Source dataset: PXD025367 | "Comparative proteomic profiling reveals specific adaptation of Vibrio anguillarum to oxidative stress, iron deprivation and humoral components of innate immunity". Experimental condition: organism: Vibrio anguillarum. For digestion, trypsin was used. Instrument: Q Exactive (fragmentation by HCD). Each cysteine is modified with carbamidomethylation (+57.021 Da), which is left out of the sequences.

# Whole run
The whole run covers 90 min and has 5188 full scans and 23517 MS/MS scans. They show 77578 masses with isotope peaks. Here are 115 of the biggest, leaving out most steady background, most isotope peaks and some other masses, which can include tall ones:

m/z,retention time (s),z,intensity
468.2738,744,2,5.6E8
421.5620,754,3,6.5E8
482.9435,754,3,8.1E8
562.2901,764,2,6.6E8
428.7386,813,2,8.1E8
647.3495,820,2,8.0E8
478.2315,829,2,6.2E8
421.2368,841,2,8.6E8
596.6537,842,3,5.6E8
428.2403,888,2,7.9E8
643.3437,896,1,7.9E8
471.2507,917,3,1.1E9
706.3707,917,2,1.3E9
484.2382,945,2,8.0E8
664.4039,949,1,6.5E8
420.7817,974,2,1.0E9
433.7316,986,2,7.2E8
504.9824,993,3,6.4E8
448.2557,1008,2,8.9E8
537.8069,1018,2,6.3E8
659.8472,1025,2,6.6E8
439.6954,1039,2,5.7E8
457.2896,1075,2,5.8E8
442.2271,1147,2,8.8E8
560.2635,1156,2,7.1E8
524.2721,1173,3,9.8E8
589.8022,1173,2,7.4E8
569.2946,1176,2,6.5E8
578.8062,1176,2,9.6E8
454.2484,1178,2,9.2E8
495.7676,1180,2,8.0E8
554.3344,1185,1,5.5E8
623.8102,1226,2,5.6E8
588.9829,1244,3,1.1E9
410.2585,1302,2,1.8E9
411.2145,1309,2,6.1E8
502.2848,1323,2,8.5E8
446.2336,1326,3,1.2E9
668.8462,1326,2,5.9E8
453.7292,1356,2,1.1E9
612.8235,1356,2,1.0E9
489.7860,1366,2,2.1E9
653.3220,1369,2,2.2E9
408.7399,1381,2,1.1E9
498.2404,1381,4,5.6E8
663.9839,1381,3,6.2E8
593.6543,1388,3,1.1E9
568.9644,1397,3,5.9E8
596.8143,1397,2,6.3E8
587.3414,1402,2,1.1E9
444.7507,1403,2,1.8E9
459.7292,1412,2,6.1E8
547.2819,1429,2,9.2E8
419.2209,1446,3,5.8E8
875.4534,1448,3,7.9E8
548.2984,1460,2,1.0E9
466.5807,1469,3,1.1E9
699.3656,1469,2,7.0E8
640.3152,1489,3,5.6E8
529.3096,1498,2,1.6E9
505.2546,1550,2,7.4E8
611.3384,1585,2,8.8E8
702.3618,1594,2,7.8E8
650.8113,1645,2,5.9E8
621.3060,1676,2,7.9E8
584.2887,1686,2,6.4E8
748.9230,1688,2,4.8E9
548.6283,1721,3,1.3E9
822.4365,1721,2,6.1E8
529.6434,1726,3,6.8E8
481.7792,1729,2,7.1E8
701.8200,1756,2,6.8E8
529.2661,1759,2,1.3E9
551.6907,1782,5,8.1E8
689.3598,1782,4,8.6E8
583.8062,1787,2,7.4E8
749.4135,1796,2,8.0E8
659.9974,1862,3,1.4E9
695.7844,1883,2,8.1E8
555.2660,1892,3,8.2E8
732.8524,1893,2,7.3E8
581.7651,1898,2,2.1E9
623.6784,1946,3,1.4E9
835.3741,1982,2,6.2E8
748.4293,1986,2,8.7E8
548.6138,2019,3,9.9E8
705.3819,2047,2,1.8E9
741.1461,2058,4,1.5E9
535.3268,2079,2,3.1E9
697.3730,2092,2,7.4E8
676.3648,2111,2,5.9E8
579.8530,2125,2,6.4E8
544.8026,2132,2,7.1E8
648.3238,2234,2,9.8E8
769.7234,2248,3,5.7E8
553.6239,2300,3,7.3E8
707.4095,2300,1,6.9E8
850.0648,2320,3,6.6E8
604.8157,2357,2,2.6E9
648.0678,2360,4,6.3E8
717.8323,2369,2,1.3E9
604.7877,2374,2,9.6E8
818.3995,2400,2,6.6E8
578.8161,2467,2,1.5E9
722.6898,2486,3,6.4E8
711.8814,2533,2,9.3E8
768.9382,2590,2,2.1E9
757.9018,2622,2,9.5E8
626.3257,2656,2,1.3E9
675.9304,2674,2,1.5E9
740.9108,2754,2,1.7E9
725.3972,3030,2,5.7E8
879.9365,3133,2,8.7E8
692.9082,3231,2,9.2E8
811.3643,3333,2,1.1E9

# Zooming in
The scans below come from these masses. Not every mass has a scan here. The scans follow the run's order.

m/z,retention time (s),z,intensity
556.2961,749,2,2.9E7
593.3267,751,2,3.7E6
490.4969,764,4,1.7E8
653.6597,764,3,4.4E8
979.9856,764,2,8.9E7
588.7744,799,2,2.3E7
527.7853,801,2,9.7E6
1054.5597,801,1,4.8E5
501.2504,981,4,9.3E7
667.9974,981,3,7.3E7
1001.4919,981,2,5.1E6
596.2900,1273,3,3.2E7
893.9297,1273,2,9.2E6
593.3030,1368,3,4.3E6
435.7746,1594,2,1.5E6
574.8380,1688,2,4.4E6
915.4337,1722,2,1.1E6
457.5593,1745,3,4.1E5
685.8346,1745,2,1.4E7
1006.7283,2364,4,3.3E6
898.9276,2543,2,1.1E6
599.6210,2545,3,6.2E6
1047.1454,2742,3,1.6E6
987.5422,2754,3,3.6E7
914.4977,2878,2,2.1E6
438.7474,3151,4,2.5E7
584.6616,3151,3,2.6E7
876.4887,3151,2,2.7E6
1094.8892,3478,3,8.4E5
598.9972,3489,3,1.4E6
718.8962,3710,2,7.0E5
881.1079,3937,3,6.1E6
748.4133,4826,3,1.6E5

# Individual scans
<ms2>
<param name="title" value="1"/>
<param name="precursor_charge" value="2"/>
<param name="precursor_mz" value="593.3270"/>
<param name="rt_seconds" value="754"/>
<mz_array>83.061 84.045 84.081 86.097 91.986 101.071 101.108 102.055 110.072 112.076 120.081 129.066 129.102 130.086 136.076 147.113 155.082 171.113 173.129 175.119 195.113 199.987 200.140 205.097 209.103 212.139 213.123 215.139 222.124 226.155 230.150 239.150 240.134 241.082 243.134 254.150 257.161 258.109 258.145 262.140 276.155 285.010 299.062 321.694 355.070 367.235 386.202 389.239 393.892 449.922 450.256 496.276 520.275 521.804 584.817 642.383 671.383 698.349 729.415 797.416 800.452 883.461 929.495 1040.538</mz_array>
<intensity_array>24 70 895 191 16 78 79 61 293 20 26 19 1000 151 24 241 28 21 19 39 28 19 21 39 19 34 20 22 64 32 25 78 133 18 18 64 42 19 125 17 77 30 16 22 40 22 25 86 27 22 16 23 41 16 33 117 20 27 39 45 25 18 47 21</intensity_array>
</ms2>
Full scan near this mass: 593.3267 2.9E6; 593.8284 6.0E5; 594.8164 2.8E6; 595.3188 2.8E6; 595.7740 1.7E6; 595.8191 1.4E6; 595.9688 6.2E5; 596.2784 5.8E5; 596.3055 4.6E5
Possible sequences:
#1 KQEASPGVLEK (99%)
Peaks accounted for: y1 147.113, y2 276.155, y3 389.239, y6 642.383, y6 2+ 321.694, y7 729.415, y8 800.452, y9 929.495, b2 257.161, b3 386.202, b7 698.349, b8 797.416, b10 2+ 520.275, y1-H2O 129.102, y1-NH3 130.086, y2-H2O 258.145, b2-H2O 239.150, b2-NH3 240.134, a1 101.108, prec-NH3 2+ 584.817, internal-PGV 254.150, internal-PGVL 367.235, internal-PGVLE 496.276, immonium E-H2O 84.045, immonium K-NH3 84.081, immonium L/I 86.097, immonium Q 101.071, immonium E 102.055

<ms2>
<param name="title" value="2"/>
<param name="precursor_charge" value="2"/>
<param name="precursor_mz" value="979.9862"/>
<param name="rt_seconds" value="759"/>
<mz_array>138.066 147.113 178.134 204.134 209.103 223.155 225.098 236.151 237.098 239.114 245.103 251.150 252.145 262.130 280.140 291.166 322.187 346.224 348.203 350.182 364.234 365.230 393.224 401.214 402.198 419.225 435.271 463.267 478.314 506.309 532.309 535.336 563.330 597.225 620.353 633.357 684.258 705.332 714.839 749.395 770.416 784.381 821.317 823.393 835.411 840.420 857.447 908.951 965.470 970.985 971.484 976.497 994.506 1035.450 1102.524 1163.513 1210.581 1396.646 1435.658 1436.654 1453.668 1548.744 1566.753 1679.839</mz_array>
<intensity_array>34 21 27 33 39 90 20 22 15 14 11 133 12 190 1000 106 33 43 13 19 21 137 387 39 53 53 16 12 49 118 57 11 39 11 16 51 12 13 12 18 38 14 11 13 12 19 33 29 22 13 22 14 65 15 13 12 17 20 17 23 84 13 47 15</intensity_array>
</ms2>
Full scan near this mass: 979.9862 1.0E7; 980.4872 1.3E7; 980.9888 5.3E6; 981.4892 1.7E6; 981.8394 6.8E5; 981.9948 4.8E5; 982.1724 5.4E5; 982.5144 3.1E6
Possible sequences:
#1 AAHLLGGETDHSHTLQSGK (99%)
Peaks accounted for: y1 147.113, y2 204.134, y3 291.166, y4 419.225, y5 532.309, y6 633.357, y7 770.416, y8 857.447, y9 994.506, y11 1210.581, y13 1396.646, y14 1453.668, y15 1566.753, y16 1679.839, y16 2+ 840.420, y17 2+ 908.951, b3 280.140, b4 393.224, b5 506.309, b6 563.330, b7 620.353, b8 749.395, b10 965.470, b11 1102.524, y4-H2O 401.214, y4-NH3 402.198, y9-H2O 976.497, y14-H2O 1435.658, y15-H2O 1548.744, b3-H2O 262.130, b14-H2O 2+ 705.332, a3 252.145, a4 365.230, a5 478.314, a6 535.336, prec-H2O 2+ 970.985, prec-NH3 2+ 971.484, internal-AH 209.103, internal-HL-CO 223.155, internal-HS 225.098, internal-HT 239.114, internal-HL 251.150, internal-AHL 322.187, internal-HLL 364.234, internal-AHLL 435.271, y14-H2O M+1 1436.654

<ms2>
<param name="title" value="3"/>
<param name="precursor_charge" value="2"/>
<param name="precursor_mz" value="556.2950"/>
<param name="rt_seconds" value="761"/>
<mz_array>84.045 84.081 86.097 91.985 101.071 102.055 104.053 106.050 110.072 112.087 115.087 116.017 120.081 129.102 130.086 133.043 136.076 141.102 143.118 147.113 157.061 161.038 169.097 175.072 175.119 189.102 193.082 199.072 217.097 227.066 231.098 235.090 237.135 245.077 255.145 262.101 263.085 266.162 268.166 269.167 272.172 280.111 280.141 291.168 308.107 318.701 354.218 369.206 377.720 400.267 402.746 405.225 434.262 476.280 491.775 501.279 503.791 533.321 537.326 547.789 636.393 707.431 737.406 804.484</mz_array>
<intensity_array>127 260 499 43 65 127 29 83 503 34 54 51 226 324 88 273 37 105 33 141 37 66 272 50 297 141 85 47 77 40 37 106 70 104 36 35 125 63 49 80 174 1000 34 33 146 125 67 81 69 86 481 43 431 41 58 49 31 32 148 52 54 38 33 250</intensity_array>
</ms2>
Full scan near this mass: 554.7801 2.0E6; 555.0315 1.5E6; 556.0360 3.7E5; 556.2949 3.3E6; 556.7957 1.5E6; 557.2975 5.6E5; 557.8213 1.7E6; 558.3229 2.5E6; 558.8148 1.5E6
Possible sequences:
#1 CFPAVHKPR (99%)
Peaks accounted for: y1 175.119, y2 272.172, y3 400.267, y4 537.326, y4 2+ 269.167, y5 636.393, y5 2+ 318.701, y6 707.431, y6 2+ 354.218, y7 804.484, y7 2+ 402.746, y8 2+ 476.280, b2 308.107, y2-NH3 255.145, a1 133.043, a2 280.111, internal-PA-CO 141.102, internal-PA 169.097, internal-VH 237.135, internal-HK 266.162, internal-PAV 268.166, internal-PAVH 405.225, internal-PAVHK 533.321, immonium K-NH3 84.081, immonium H 110.072, immonium R-NH3 112.087, immonium F 120.081

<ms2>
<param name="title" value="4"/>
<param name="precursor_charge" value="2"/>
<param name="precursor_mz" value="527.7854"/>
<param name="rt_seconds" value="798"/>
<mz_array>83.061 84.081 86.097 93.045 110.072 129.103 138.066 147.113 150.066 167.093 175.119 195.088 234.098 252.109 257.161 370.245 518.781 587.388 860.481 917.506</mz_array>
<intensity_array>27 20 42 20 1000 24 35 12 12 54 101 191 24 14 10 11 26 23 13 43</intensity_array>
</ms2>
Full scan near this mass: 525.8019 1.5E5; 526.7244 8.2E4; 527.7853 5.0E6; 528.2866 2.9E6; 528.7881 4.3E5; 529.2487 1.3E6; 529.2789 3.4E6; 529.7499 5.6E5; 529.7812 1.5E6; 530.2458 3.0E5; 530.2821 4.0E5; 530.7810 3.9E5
Possible sequences:
#1 HGGTDTVLVR (99%)
Peaks accounted for: y1 175.119, y5 587.388, y8 860.481, y9 917.506, b2 195.088, b3 252.109, y2-NH3 257.161, y3-NH3 370.245, b3-H2O 234.098, a2 167.093, prec-H2O 2+ 518.781, immonium L/I 86.097, immonium H 110.072

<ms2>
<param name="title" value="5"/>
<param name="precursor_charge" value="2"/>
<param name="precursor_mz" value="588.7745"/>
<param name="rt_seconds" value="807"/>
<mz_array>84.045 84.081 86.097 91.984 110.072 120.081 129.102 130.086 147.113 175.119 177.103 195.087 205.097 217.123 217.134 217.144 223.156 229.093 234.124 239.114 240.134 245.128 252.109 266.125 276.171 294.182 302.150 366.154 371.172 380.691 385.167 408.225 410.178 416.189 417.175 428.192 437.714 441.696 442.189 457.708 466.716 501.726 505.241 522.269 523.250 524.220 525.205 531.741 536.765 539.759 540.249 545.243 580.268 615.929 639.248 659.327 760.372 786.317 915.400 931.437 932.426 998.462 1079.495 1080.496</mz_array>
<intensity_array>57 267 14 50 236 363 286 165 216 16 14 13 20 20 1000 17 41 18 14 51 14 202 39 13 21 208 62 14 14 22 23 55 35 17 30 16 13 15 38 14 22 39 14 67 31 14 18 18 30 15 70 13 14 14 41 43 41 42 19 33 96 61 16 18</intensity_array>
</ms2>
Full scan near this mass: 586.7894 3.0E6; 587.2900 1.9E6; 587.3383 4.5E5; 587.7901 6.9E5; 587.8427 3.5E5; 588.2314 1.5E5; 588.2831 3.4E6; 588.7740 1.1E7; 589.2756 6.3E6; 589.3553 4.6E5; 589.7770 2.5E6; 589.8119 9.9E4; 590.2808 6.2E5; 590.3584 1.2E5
Possible sequences:
#1 PFGDTHNNFK (99%)
Peaks accounted for: y1 147.113, y2 294.182, y3 408.225, y4 522.269, y5 659.327, y6 760.372, y6 2+ 380.691, y8 932.426, y8 2+ 466.716, y9 1079.495, y9 2+ 540.249, b2 245.128, b3 302.150, b4 417.175, b7 2+ 385.167, b8 2+ 442.189, y1-H2O 129.102, y1-NH3 130.086, y2-H2O 276.171, y4-NH3 505.241, y8-NH3 915.400, y8-H2O 2+ 457.708, y9-NH3 2+ 531.741, a2 217.134, prec-NH3 2+ 580.268, internal-FG-CO 177.103, internal-FG 205.097, internal-NN 229.093, internal-TH 239.114, internal-HN 252.109, internal-HNN 366.154, immonium K-NH3 84.081, immonium H 110.072, immonium F 120.081, y9 M+1 1080.496

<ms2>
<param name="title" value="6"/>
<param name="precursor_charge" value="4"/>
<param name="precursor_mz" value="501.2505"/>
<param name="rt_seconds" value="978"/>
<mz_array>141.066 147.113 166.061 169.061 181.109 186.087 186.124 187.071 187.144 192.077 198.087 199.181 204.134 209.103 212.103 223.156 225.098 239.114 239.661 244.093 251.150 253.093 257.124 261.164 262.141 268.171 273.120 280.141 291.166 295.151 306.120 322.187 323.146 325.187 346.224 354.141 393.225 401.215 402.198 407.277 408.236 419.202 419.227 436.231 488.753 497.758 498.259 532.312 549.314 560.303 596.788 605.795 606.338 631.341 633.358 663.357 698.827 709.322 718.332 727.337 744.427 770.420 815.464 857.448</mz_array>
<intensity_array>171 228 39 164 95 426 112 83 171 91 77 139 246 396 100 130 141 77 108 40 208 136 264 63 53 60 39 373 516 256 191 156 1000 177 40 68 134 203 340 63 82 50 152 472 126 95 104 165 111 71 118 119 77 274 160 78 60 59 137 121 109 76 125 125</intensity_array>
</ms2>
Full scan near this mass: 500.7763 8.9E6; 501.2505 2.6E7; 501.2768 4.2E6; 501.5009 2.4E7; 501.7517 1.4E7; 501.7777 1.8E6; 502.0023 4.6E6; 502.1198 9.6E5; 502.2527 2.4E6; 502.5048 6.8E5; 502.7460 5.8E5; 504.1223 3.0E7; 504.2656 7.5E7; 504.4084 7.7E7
Against scan 2, this peptide measures about 43.02 Da heavier. Shared peaks include scan 2's y1, y2, y3, y4, y5, y6, y7 and y8. Moved by the same mass: scan 2's b3 to 323.146, b4 to 436.231, b5 to 549.314, b6 to 606.338, b7 to 663.357.
Possible sequences:
#1 (+43.01)-AAHLLGGETDHSHTLQSGK (90%)
Peaks accounted for: y1 147.113, y2 204.134, y3 291.166, y4 419.227, y5 532.312, y6 633.358, y7 770.420, y8 857.448, y9 2+ 497.758, y11 2+ 605.795, y13 2+ 698.827, y14 2+ 727.337, b2 186.087, b3 323.146, b4 436.231, b5 549.314, b6 606.338, b7 663.357, y2-H2O 186.124, y4-H2O 401.215, y4-NH3 402.198, y9-H2O 2+ 488.753, y11-H2O 2+ 596.788, y14-H2O 2+ 718.332, a3 295.151, a4 408.236, internal-GE-H2O 169.061, internal-AH-CO 181.109, internal-GE 187.071, internal-AH 209.103, internal-HL-CO 223.156, internal-HS 225.098, internal-HT 239.114, internal-GGE 244.093, internal-HL 251.150, internal-DH 253.093, internal-QSG 273.120, internal-AHL 322.187, internal-TDH 354.141, y9 2+ M+1 498.259

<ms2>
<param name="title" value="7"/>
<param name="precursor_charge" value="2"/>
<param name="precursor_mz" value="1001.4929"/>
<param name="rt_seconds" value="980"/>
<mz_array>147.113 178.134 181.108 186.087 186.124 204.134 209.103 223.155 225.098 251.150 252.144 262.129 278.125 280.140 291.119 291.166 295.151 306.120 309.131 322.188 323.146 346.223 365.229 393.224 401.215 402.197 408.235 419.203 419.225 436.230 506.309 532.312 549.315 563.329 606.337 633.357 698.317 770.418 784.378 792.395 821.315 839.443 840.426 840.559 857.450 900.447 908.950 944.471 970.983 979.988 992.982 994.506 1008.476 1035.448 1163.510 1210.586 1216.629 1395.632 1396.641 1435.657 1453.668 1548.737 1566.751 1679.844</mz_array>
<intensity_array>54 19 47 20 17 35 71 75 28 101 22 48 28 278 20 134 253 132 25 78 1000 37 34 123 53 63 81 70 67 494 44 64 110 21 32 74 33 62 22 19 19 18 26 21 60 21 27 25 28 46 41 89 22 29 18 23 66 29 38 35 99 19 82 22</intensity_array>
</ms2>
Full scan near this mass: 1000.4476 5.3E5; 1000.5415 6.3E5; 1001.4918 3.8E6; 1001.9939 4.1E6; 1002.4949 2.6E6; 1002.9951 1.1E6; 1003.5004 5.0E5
Same neutral mass as scan 6, at another charge and at about the same time. The peaks in common include scan 6's y1, y2, y3, y4, y5, y6, y7 and y8.
Possible sequences:
#1 (+43.01)-AAHLLGGETDHSHTLQSGK (90%)
Peaks accounted for: y1 147.113, y2 204.134, y3 291.166, y4 419.225, y5 532.312, y6 633.357, y7 770.418, y8 857.450, y9 994.506, y11 1210.586, y13 1396.641, y14 1453.668, y15 1566.751, y16 1679.844, y16 2+ 840.426, y17 2+ 908.950, y18 2+ 944.471, b2 186.087, b3 323.146, b4 436.230, b5 549.315, b6 606.337, b8 792.395, b10 1008.476, y2-H2O 186.124, y4-H2O 401.215, y4-NH3 402.197, y8-H2O 839.443, y14-H2O 1435.657, y15-H2O 1548.737, a3 295.151, a4 408.235, prec-NH3 2+ 992.982, internal-AH-CO 181.108, internal-AH 209.103, internal-HL-CO 223.155, internal-HS 225.098, internal-HL 251.150, internal-AHL 322.188

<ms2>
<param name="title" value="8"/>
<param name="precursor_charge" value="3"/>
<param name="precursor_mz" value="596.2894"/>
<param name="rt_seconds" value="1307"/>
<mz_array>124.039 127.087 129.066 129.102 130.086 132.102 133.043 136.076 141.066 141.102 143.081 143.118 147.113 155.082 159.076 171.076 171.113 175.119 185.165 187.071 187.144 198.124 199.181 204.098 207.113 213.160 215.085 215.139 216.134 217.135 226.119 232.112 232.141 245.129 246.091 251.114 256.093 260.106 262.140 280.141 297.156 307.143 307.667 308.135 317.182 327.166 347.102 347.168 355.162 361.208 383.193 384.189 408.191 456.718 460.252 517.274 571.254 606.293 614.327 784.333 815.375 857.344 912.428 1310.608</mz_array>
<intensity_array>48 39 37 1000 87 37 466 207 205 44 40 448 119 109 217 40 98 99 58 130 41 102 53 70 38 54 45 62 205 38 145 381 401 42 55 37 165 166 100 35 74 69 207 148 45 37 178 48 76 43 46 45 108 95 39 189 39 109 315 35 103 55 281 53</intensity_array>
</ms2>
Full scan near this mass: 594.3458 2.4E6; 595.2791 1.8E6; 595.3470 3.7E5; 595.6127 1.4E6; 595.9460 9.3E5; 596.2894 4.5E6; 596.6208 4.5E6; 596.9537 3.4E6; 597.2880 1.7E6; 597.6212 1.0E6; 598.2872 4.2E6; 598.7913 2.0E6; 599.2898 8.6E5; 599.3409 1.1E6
Possible sequences:
#1 GECVLTSKPPFYTCK (99%)
Peaks accounted for: y1 147.113, y2 307.143, y3 408.191, y4 571.254, y6 815.375, y7 912.428, y7 2+ 456.718, b2 187.071, b3 347.102, y1-H2O 129.102, y1-NH3 130.086, y10-NH3 2+ 606.293, a2 159.076, internal-TSK 317.182, immonium C(cam) 133.043, immonium Y 136.076

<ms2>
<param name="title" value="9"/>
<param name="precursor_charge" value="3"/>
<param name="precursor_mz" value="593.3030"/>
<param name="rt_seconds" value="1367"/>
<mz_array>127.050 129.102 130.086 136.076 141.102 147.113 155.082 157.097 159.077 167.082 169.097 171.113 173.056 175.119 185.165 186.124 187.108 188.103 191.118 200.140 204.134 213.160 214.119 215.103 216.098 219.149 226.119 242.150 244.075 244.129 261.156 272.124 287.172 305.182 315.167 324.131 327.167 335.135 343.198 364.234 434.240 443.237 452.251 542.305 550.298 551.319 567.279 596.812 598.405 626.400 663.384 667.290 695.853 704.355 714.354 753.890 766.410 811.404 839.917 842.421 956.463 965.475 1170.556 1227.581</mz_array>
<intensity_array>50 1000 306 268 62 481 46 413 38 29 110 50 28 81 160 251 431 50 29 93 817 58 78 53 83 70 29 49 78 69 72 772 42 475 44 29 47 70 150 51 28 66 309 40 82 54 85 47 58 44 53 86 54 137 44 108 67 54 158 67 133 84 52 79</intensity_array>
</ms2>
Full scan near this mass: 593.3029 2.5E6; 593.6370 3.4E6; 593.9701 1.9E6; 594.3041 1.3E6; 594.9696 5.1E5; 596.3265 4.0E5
Possible sequences:
#1 VGDVNTARPGMLDFTGK (99%)
Peaks accounted for: y1 147.113, y2 204.134, y3 305.182, y4 452.251, y5 567.279, y7 811.404, y9 965.475, y11 2+ 596.812, y13 2+ 704.355, y14 2+ 753.890, y16 2+ 839.917, b2 157.097, b3 272.124, y1-NH3 130.086, y2-H2O 186.124, y2-NH3 187.108, y3-H2O 287.172, y4-H2O 434.240, a2 129.102, a3 244.129, internal-PG 155.082, internal-TG 159.077, internal-GD 173.056, internal-NT-CO 188.103, internal-VN 214.119, internal-DV 215.103, internal-NT 216.098, internal-VNT 315.167, internal-NTAR 443.237

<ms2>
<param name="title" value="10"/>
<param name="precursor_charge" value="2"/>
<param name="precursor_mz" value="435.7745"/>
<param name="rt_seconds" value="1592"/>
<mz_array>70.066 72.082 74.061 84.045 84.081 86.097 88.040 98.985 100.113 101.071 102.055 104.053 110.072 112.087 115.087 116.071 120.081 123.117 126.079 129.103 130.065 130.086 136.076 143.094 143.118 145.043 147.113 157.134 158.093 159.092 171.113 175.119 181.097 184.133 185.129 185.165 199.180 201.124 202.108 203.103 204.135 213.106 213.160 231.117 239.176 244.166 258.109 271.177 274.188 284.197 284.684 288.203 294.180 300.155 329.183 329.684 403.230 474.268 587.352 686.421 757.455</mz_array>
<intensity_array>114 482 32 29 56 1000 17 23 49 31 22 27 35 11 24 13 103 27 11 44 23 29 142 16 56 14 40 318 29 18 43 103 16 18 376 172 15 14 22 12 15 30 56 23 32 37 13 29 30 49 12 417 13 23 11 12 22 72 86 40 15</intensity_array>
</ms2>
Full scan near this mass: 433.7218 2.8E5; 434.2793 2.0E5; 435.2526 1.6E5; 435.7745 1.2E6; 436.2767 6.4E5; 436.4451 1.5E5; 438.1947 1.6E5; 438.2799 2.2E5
Possible sequences:
#1 LAVLADLR (99%)
Peaks accounted for: y1 175.119, y2 288.203, y3 403.230, y4 474.268, y5 587.352, y5 2+ 294.180, y6 686.421, y7 757.455, b2 185.129, b3 284.197, y1-NH3 158.093, y2-NH3 271.177, a2 157.134, internal-AV-CO 143.118, internal-AV 171.113, internal-VL-CO 185.165, internal-VL 213.160, internal-LAD 300.155, immonium V 72.082, immonium L/I 86.097, immonium D 88.040, immonium R-NH3 112.087

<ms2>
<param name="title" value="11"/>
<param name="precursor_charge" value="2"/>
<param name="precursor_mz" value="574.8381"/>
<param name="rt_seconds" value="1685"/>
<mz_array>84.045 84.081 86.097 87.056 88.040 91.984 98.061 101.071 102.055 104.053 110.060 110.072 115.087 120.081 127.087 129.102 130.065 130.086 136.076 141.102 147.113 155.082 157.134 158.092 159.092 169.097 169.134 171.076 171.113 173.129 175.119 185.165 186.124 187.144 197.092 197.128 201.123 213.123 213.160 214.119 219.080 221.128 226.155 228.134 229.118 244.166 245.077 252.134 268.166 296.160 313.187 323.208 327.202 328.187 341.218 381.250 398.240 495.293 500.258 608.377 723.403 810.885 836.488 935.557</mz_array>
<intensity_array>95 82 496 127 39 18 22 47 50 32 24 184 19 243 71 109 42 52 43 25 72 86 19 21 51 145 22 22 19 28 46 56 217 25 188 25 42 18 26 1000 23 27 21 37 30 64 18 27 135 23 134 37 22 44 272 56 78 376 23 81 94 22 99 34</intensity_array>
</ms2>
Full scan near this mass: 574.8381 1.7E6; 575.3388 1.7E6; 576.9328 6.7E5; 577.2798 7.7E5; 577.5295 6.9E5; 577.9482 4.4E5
Possible sequences:
#1 VNVLDLPGPPK (99%)
Peaks accounted for: y1 147.113, y2 244.166, y3 341.218, y4 398.240, y5 495.293, y6 608.377, y7 723.403, y8 836.488, y9 935.557, b2 214.119, b3 313.187, y1-H2O 129.102, y1-NH3 130.086, y2-H2O 226.155, y3-H2O 323.208, b2-NH3 197.092, b3-NH3 296.160, a2 186.124, internal-PG-CO 127.087, internal-PG 155.082, internal-VL-CO 185.165, internal-LD-CO 201.123, internal-VL 213.160, internal-LD 229.118, internal-PGP 252.134, internal-LPG 268.166, internal-NVL 327.202, internal-VLD 328.187, immonium K-NH3 84.081, immonium L/I 86.097, immonium N 87.056, immonium D 88.040

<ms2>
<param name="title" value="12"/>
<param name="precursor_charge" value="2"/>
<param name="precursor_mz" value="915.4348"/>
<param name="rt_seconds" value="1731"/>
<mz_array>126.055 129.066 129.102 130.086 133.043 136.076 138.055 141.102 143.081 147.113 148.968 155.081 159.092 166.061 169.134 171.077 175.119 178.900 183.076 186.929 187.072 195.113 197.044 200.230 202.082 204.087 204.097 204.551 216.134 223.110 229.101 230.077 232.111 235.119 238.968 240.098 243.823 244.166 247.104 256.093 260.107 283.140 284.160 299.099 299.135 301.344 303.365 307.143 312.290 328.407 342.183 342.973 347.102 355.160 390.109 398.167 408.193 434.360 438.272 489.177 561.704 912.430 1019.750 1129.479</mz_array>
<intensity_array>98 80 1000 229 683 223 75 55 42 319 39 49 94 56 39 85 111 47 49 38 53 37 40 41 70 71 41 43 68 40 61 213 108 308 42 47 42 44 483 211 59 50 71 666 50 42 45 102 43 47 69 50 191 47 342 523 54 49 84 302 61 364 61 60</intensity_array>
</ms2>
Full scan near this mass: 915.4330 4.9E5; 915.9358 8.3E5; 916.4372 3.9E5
Against scan 8, the neutral mass is about 43.01 Da heavier. Recurring here: scan 8's y1, y2, y3 and y7. Moved by the same mass: that scan's b2 to 230.077, b3 to 390.109.
Possible sequences:
#1 (+43.01)-GECVLTSKPPFYTCK (85%)
#2 none of these (15%)
Peaks accounted for: y1 147.113, y2 307.143, y3 408.193, y7 912.430, b2 230.077, b3 390.109, b4 489.177, y1-H2O 129.102, y1-NH3 130.086, a2 202.082, internal-PPF 342.183, immonium C(cam) 133.043, immonium Y 136.076

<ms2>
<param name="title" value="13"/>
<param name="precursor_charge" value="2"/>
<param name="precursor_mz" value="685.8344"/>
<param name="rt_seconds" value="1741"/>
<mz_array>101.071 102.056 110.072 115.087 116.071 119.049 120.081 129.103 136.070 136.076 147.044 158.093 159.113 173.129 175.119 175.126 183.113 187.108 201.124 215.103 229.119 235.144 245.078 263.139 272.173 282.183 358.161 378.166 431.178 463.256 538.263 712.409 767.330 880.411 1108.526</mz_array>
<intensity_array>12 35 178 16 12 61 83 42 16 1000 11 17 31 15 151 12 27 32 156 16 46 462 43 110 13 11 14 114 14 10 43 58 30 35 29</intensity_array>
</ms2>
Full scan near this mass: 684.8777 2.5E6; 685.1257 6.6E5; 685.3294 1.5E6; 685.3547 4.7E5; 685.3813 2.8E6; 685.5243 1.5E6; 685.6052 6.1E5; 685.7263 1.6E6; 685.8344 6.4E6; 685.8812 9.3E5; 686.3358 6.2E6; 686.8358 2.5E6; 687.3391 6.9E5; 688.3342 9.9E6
Possible sequences:
#1 YVDILNDYAER (99%)
Peaks accounted for: y1 175.119, y4 538.263, y6 767.330, y7 880.411, y9 1108.526, b2 263.139, b3 378.166, y1-NH3 158.093, a2 235.144, internal-VD-CO 187.108, internal-DI-CO 201.124, internal-VD 215.103, internal-DI 229.119, immonium E 102.056, immonium Y 136.076

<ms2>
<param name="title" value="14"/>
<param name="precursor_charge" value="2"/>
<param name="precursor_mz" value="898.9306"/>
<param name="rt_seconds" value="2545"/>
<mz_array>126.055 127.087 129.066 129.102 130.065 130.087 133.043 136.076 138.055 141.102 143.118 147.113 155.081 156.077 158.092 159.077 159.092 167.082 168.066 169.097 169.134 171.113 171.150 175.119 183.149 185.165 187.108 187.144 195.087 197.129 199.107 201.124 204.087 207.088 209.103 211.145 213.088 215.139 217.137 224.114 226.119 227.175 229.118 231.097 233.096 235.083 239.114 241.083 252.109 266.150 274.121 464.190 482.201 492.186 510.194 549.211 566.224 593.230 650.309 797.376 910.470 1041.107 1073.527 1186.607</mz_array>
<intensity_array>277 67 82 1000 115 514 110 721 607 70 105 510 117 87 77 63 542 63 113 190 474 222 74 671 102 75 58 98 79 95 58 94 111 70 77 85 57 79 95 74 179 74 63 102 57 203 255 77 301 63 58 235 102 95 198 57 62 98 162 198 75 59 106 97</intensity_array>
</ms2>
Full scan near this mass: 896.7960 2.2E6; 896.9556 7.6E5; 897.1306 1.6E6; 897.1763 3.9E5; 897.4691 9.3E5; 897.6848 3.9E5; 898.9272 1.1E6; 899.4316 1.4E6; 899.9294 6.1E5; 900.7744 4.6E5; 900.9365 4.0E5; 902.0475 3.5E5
Possible sequences:
#1 EENHTLYIFGWMTR (99%)
Peaks accounted for: y1 175.119, y5 650.309, y6 797.376, y7 910.470, y8 1073.527, y9 1186.607, b4 510.194, y1-NH3 158.092, b2-H2O 241.083, b4-H2O 492.186, b5-H2O 593.230, a2 231.097, a4 482.201, immonium Y 136.076, immonium W 159.092

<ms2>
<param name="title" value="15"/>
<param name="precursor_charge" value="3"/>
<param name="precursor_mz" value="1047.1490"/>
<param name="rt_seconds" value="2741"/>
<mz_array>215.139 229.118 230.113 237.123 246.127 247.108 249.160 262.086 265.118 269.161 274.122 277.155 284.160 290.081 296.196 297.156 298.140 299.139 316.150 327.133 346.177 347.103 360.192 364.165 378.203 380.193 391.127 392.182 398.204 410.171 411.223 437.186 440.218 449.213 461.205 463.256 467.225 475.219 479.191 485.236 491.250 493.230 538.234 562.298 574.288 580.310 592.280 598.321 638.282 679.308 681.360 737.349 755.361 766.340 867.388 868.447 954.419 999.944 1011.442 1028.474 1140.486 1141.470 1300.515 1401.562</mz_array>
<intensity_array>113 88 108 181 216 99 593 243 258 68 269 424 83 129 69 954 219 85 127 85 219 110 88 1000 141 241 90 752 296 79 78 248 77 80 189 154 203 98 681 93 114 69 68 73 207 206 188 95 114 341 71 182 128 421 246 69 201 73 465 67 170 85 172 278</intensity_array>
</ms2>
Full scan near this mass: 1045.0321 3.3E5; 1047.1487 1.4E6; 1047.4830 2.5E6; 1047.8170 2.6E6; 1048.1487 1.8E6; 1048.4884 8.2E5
Possible sequences:
#1 YLDVTYICLPAQTSITCEGSTSSLDCGK (99%)
Peaks accounted for: y3 364.165, y4 479.191, y5 592.280, y6 679.308, y7 766.340, y8 867.388, y9 954.419, y10 1011.442, y11 1140.486, y12 1300.515, y13 1401.562, y19 2+ 999.944, b2 277.155, b3 392.182, b4 491.250, b6 755.361, b7 868.447, b8 1028.474, b5-H2O 574.288, b6-H2O 737.349, a2 249.160, a4 463.256, internal-IT 215.139, internal-LD 229.118, internal-QT 230.113, internal-TY-CO 237.123, internal-IC-CO 246.127, internal-TY-H2O 247.108, internal-TC 262.086, internal-TY 265.118, internal-IC 274.122, internal-CE 290.081, internal-PAQ 297.156, internal-DVT-H2O 298.140, internal-DVT 316.150, internal-CEG 347.103, internal-TYI-H2O 360.192, internal-TYI 378.203, internal-TCE 391.127, internal-PAQT 398.204, internal-YIC 437.186, internal-PAQTS 485.236, internal-TYIC 538.234, internal-PAQTSI 598.321

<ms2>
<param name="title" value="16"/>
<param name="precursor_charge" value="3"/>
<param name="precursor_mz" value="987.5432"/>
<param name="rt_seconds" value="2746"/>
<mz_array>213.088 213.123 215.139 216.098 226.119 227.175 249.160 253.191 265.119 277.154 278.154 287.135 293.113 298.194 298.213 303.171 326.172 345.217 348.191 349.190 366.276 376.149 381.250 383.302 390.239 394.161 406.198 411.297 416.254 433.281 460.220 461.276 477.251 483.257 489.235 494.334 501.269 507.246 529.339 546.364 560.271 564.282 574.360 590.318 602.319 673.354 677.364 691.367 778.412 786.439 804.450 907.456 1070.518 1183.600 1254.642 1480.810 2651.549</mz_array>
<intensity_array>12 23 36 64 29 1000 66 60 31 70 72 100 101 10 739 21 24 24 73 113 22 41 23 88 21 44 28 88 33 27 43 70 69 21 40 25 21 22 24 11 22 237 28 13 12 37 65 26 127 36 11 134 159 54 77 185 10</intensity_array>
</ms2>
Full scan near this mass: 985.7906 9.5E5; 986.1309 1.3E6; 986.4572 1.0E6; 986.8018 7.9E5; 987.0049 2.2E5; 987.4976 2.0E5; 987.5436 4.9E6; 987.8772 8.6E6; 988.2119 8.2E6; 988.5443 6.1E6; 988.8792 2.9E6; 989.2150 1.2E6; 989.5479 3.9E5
Possible sequences: no reliable match

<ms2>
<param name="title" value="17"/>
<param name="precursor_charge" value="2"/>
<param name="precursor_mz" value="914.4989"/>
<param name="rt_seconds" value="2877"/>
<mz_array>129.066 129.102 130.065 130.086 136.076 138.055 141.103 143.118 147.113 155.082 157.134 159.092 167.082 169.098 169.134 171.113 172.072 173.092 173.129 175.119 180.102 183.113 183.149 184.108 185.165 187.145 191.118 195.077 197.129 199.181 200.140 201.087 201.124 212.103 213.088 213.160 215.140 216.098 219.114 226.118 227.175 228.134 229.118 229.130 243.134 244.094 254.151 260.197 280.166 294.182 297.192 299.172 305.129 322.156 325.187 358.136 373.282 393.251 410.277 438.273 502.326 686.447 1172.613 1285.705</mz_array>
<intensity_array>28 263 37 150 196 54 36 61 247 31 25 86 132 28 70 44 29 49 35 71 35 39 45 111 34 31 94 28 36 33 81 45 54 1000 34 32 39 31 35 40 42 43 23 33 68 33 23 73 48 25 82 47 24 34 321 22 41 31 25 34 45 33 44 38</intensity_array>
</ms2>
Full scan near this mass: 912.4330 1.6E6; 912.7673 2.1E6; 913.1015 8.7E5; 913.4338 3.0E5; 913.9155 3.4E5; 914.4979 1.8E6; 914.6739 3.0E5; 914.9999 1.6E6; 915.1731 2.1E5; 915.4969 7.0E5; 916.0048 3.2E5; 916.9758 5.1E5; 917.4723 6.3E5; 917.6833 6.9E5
Possible sequences:
#1 FAPNILENNEALELLK (99%)
Peaks accounted for: y1 147.113, y2 260.197, y3 373.282, y4 502.326, y6 686.447, y10 1172.613, y11 1285.705, b2 219.114, y1-H2O 129.102, y1-NH3 130.086, a2 191.118

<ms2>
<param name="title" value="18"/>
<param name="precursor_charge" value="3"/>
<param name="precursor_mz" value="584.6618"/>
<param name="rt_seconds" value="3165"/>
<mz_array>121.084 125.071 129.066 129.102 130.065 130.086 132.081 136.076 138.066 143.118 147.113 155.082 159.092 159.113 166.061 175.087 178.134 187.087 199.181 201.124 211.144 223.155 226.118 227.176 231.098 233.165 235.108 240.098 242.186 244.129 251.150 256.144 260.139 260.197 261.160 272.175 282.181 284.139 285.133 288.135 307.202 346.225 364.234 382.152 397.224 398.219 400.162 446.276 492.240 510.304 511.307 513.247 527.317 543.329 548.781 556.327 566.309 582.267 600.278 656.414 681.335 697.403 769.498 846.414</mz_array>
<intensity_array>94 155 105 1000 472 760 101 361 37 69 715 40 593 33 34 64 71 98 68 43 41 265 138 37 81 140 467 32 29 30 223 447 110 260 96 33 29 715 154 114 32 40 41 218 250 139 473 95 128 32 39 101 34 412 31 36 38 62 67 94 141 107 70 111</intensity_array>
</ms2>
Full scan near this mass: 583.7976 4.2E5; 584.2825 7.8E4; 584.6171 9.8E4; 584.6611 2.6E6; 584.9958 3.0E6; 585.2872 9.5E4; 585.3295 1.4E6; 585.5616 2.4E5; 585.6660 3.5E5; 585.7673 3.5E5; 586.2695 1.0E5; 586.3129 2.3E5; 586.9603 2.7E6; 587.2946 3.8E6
Possible sequences:
#1 DFHISVFHLLPWLK (99%)
Peaks accounted for: y1 147.113, y2 260.197, y3 446.276, y4 543.329, y5 656.414, y6 769.498, y8 2+ 527.317, b3 400.162, b4 513.247, b5 600.278, b7 846.414, b8 2+ 492.240, b9 2+ 548.781, y1-H2O 129.102, y1-NH3 130.086, y2-H2O 242.186, b3-H2O 382.152, b5-H2O 582.267, b6-H2O 681.335, a2 235.108, internal-LL-CO 199.181, internal-IS 201.124, internal-LP 211.144, internal-HI-CO 223.155, internal-LL 227.176, internal-HI 251.150, internal-PW-CO 256.144, internal-PW 284.139, internal-FH 285.133, internal-HLL 364.234, internal-LPW 397.224, internal-FHI 398.219, internal-LLPW 510.304, immonium W 159.092

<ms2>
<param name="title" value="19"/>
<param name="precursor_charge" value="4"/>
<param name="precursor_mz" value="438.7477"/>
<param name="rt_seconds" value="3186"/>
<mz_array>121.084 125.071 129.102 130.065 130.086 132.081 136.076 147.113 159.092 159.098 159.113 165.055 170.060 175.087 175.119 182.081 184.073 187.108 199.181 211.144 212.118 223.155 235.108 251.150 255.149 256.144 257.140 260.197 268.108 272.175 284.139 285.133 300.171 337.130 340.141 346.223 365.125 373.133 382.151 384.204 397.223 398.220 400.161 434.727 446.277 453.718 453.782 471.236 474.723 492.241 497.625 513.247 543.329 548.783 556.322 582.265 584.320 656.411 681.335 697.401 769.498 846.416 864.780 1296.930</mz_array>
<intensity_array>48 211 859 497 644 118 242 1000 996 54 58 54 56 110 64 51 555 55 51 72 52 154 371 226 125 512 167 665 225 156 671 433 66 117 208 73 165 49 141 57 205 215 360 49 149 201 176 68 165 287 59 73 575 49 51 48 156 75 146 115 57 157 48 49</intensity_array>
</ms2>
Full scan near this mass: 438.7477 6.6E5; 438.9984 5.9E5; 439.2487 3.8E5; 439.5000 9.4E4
Same neutral mass as scan 18, in a different charge state and at about the same time. Shared peaks include scan 18's b8 2+, b9 2+, y1, y2, y3, y4, y5 and y6.
Possible sequences:
#1 DFHISVFHLLPWLK (99%)
Peaks accounted for: y1 147.113, y2 260.197, y3 446.277, y4 543.329, y5 656.411, y6 769.498, y7 2+ 453.782, b3 400.161, b4 513.247, b7 846.416, b8 2+ 492.241, b9 2+ 548.783, y1-H2O 129.102, y1-NH3 130.086, b3-H2O 382.151, b5-H2O 582.265, b6-H2O 681.335, a2 235.108, internal-SV-CO 159.113, internal-SV 187.108, internal-LP 211.144, internal-HI-CO 223.155, internal-HI 251.150, internal-PW-CO 256.144, internal-FH-CO 257.140, internal-WL-CO 272.175, internal-PW 284.139, internal-FH 285.133, internal-WL 300.171, internal-VFH 384.204, internal-LPW 397.223, internal-FHI 398.220, internal-SVFH 471.236, immonium W 159.092

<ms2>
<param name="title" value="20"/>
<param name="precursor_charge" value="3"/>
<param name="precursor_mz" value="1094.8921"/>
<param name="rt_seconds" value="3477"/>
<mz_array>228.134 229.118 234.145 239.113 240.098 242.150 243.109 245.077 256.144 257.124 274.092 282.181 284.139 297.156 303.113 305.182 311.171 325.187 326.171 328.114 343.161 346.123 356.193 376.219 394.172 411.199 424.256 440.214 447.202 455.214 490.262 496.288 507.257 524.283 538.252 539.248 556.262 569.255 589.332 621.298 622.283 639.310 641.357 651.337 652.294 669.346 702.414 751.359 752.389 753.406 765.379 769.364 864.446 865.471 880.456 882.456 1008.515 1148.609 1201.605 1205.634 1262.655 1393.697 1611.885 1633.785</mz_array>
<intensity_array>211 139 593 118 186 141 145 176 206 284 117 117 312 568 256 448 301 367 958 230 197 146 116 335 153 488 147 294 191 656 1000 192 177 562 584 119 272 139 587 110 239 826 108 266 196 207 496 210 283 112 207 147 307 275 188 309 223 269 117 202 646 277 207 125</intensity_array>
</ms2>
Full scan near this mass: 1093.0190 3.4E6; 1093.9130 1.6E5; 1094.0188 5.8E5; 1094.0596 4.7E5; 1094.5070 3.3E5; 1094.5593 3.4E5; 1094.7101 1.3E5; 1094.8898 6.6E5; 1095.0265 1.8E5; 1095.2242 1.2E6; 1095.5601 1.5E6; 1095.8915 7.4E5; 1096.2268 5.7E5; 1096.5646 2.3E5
Possible sequences:
#1 VNPIDETLPAQNIDIQQMGGPWYLVNAASK (99%)
Peaks accounted for: y2 234.145, y3 305.182, y4 376.219, y5 490.262, y6 589.332, y7 702.414, y8 865.471, y10 1148.609, y11 1205.634, y12 1262.655, y13 1393.697, b3 311.171, b4 424.256, b8 882.456, b7-H2O 751.359, b8-H2O 864.446, internal-NAA 257.124, internal-LPA 282.181, internal-PAQ 297.156, internal-NPI 325.187, internal-PID 326.171, internal-DET-H2O 328.114, internal-NID 343.161, internal-DET 346.123, internal-QNI 356.193, internal-PAQN 411.199, internal-NPID 440.214, internal-PWY 447.202, internal-PIDE 455.214, internal-PAQNI 524.283, internal-PIDET 556.262, internal-PAQNID 639.310, internal-PIDETL 669.346

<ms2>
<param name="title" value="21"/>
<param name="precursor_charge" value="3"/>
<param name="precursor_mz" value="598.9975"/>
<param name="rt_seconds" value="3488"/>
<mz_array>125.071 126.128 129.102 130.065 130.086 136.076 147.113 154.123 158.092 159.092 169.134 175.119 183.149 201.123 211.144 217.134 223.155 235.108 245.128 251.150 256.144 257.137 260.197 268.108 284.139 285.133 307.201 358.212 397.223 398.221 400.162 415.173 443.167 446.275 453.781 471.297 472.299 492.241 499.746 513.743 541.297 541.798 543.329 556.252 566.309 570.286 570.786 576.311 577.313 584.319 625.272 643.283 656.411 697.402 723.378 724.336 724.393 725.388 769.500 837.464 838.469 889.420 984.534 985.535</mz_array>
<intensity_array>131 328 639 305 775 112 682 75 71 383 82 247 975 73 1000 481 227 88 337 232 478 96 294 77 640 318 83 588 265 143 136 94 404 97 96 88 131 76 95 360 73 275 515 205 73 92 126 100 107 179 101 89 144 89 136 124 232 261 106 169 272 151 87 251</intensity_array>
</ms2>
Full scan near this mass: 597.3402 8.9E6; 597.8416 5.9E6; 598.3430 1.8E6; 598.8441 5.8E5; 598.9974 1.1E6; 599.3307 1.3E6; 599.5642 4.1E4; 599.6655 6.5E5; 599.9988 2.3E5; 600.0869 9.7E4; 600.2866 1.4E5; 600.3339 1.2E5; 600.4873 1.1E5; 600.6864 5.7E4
Compared with scan 18, this peptide measures about 43.01 Da heavier. Shared peaks include scan 18's y1, y2, y3, y4, y5 and y6. Moved by the same mass, divided by the ion's charge: scan 18's b3 to 443.167, b4 to 556.252, b5 to 643.283, b7 to 889.420, b8 2+ to 513.743.
Possible sequences:
#1 (+43.01)-DFHISVFHLLPWLK (65%)
#2 none of these (35%)
Peaks accounted for: y1 147.113, y2 260.197, y3 446.275, y4 543.329, y5 656.411, y6 769.500, y7 2+ 453.781, b3 443.167, b4 556.252, b5 643.283, b7 889.420, b8 2+ 513.743, b9 2+ 570.286, y1-H2O 129.102, y1-NH3 130.086, b5-H2O 625.272, b6-H2O 724.336, a3 415.173, internal-LPW 397.223, internal-FHI 398.221, immonium W 159.092, b9 2+ M+1 570.786

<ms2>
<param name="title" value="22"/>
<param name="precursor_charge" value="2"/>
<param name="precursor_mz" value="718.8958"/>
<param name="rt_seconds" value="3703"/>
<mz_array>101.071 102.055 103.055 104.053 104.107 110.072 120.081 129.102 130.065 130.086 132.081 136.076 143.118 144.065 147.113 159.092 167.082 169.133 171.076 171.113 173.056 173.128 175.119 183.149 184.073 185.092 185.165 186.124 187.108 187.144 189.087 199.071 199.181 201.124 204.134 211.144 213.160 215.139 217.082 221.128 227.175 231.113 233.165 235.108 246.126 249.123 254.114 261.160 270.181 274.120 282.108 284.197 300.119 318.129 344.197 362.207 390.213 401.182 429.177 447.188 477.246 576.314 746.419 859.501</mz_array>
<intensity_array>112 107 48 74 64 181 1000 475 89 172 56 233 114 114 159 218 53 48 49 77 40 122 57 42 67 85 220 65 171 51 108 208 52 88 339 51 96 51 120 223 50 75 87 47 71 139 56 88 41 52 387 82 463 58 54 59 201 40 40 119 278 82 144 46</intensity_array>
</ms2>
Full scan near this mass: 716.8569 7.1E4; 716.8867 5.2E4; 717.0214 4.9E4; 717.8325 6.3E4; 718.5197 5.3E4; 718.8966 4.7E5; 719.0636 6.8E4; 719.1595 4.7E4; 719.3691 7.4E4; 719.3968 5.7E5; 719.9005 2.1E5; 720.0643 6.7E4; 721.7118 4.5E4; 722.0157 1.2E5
Possible sequences:
#1 DTTFLLGIVSWGK (99%)
Peaks accounted for: y1 147.113, y2 204.134, y3 390.213, y4 477.246, y5 576.314, y7 746.419, y8 859.501, b2 217.082, b3 318.129, y1-H2O 129.102, y1-NH3 130.086, y2-H2O 186.124, y2-NH3 187.108, b2-H2O 199.071, b3-H2O 300.119, b4-H2O 447.188, a2 189.087, internal-LG-CO 143.118, internal-LG 171.113, internal-IV-CO 185.165, internal-LL-CO 199.181, internal-IV 213.160, internal-TF-CO 221.128, internal-LL 227.175, internal-TF-H2O 231.113, internal-FL-CO 233.165, internal-SW-CO 246.126, internal-TF 249.123, internal-FL 261.160, internal-GIV 270.181, internal-SW 274.120, internal-LLG 284.197, internal-TFL-H2O 344.197, internal-TFL 362.207, immonium F 120.081, immonium W 159.092

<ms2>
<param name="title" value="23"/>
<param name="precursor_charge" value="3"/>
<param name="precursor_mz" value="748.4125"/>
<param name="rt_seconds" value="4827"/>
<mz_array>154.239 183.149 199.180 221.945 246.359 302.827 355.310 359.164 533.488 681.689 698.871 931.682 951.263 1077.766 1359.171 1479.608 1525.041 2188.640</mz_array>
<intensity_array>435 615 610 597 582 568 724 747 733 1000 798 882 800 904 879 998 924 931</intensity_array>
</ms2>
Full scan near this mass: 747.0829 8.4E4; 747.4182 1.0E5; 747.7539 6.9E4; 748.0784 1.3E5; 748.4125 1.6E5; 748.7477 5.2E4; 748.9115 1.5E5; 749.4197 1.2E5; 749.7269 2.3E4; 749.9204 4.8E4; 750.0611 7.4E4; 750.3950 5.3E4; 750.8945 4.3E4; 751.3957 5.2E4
Possible sequences: unknown

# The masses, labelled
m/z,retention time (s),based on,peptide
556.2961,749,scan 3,CFPAVHKPR
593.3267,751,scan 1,KQEASPGVLEK
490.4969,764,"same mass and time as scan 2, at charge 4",AAHLLGGETDHSHTLQSGK
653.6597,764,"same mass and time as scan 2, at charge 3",AAHLLGGETDHSHTLQSGK
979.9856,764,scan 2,AAHLLGGETDHSHTLQSGK
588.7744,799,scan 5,PFGDTHNNFK
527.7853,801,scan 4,HGGTDTVLVR
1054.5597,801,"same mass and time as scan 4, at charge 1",HGGTDTVLVR
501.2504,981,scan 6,(+43.01)-AAHLLGGETDHSHTLQSGK
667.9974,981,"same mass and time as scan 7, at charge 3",(+43.01)-AAHLLGGETDHSHTLQSGK
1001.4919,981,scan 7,(+43.01)-AAHLLGGETDHSHTLQSGK
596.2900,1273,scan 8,GECVLTSKPPFYTCK
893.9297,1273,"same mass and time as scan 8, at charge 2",GECVLTSKPPFYTCK
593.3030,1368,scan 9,VGDVNTARPGMLDFTGK
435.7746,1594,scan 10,LAVLADLR
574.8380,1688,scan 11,VNVLDLPGPPK
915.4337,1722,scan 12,(+43.01)-GECVLTSKPPFYTCK
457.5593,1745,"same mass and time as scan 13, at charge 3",YVDILNDYAER
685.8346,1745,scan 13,YVDILNDYAER
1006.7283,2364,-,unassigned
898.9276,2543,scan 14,EENHTLYIFGWMTR
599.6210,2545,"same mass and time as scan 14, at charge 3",EENHTLYIFGWMTR
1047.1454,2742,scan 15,YLDVTYICLPAQTSITCEGSTSSLDCGK
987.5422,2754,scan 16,unassigned
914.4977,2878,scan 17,FAPNILENNEALELLK
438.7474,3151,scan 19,DFHISVFHLLPWLK
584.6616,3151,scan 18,DFHISVFHLLPWLK
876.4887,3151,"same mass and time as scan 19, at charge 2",DFHISVFHLLPWLK
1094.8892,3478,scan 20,VNPIDETLPAQNIDIQQMGGPWYLVNAASK
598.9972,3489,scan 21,(+43.01)-DFHISVFHLLPWLK (uncertain)
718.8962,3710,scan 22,DTTFLLGIVSWGK
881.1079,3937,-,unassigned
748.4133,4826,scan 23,unassigned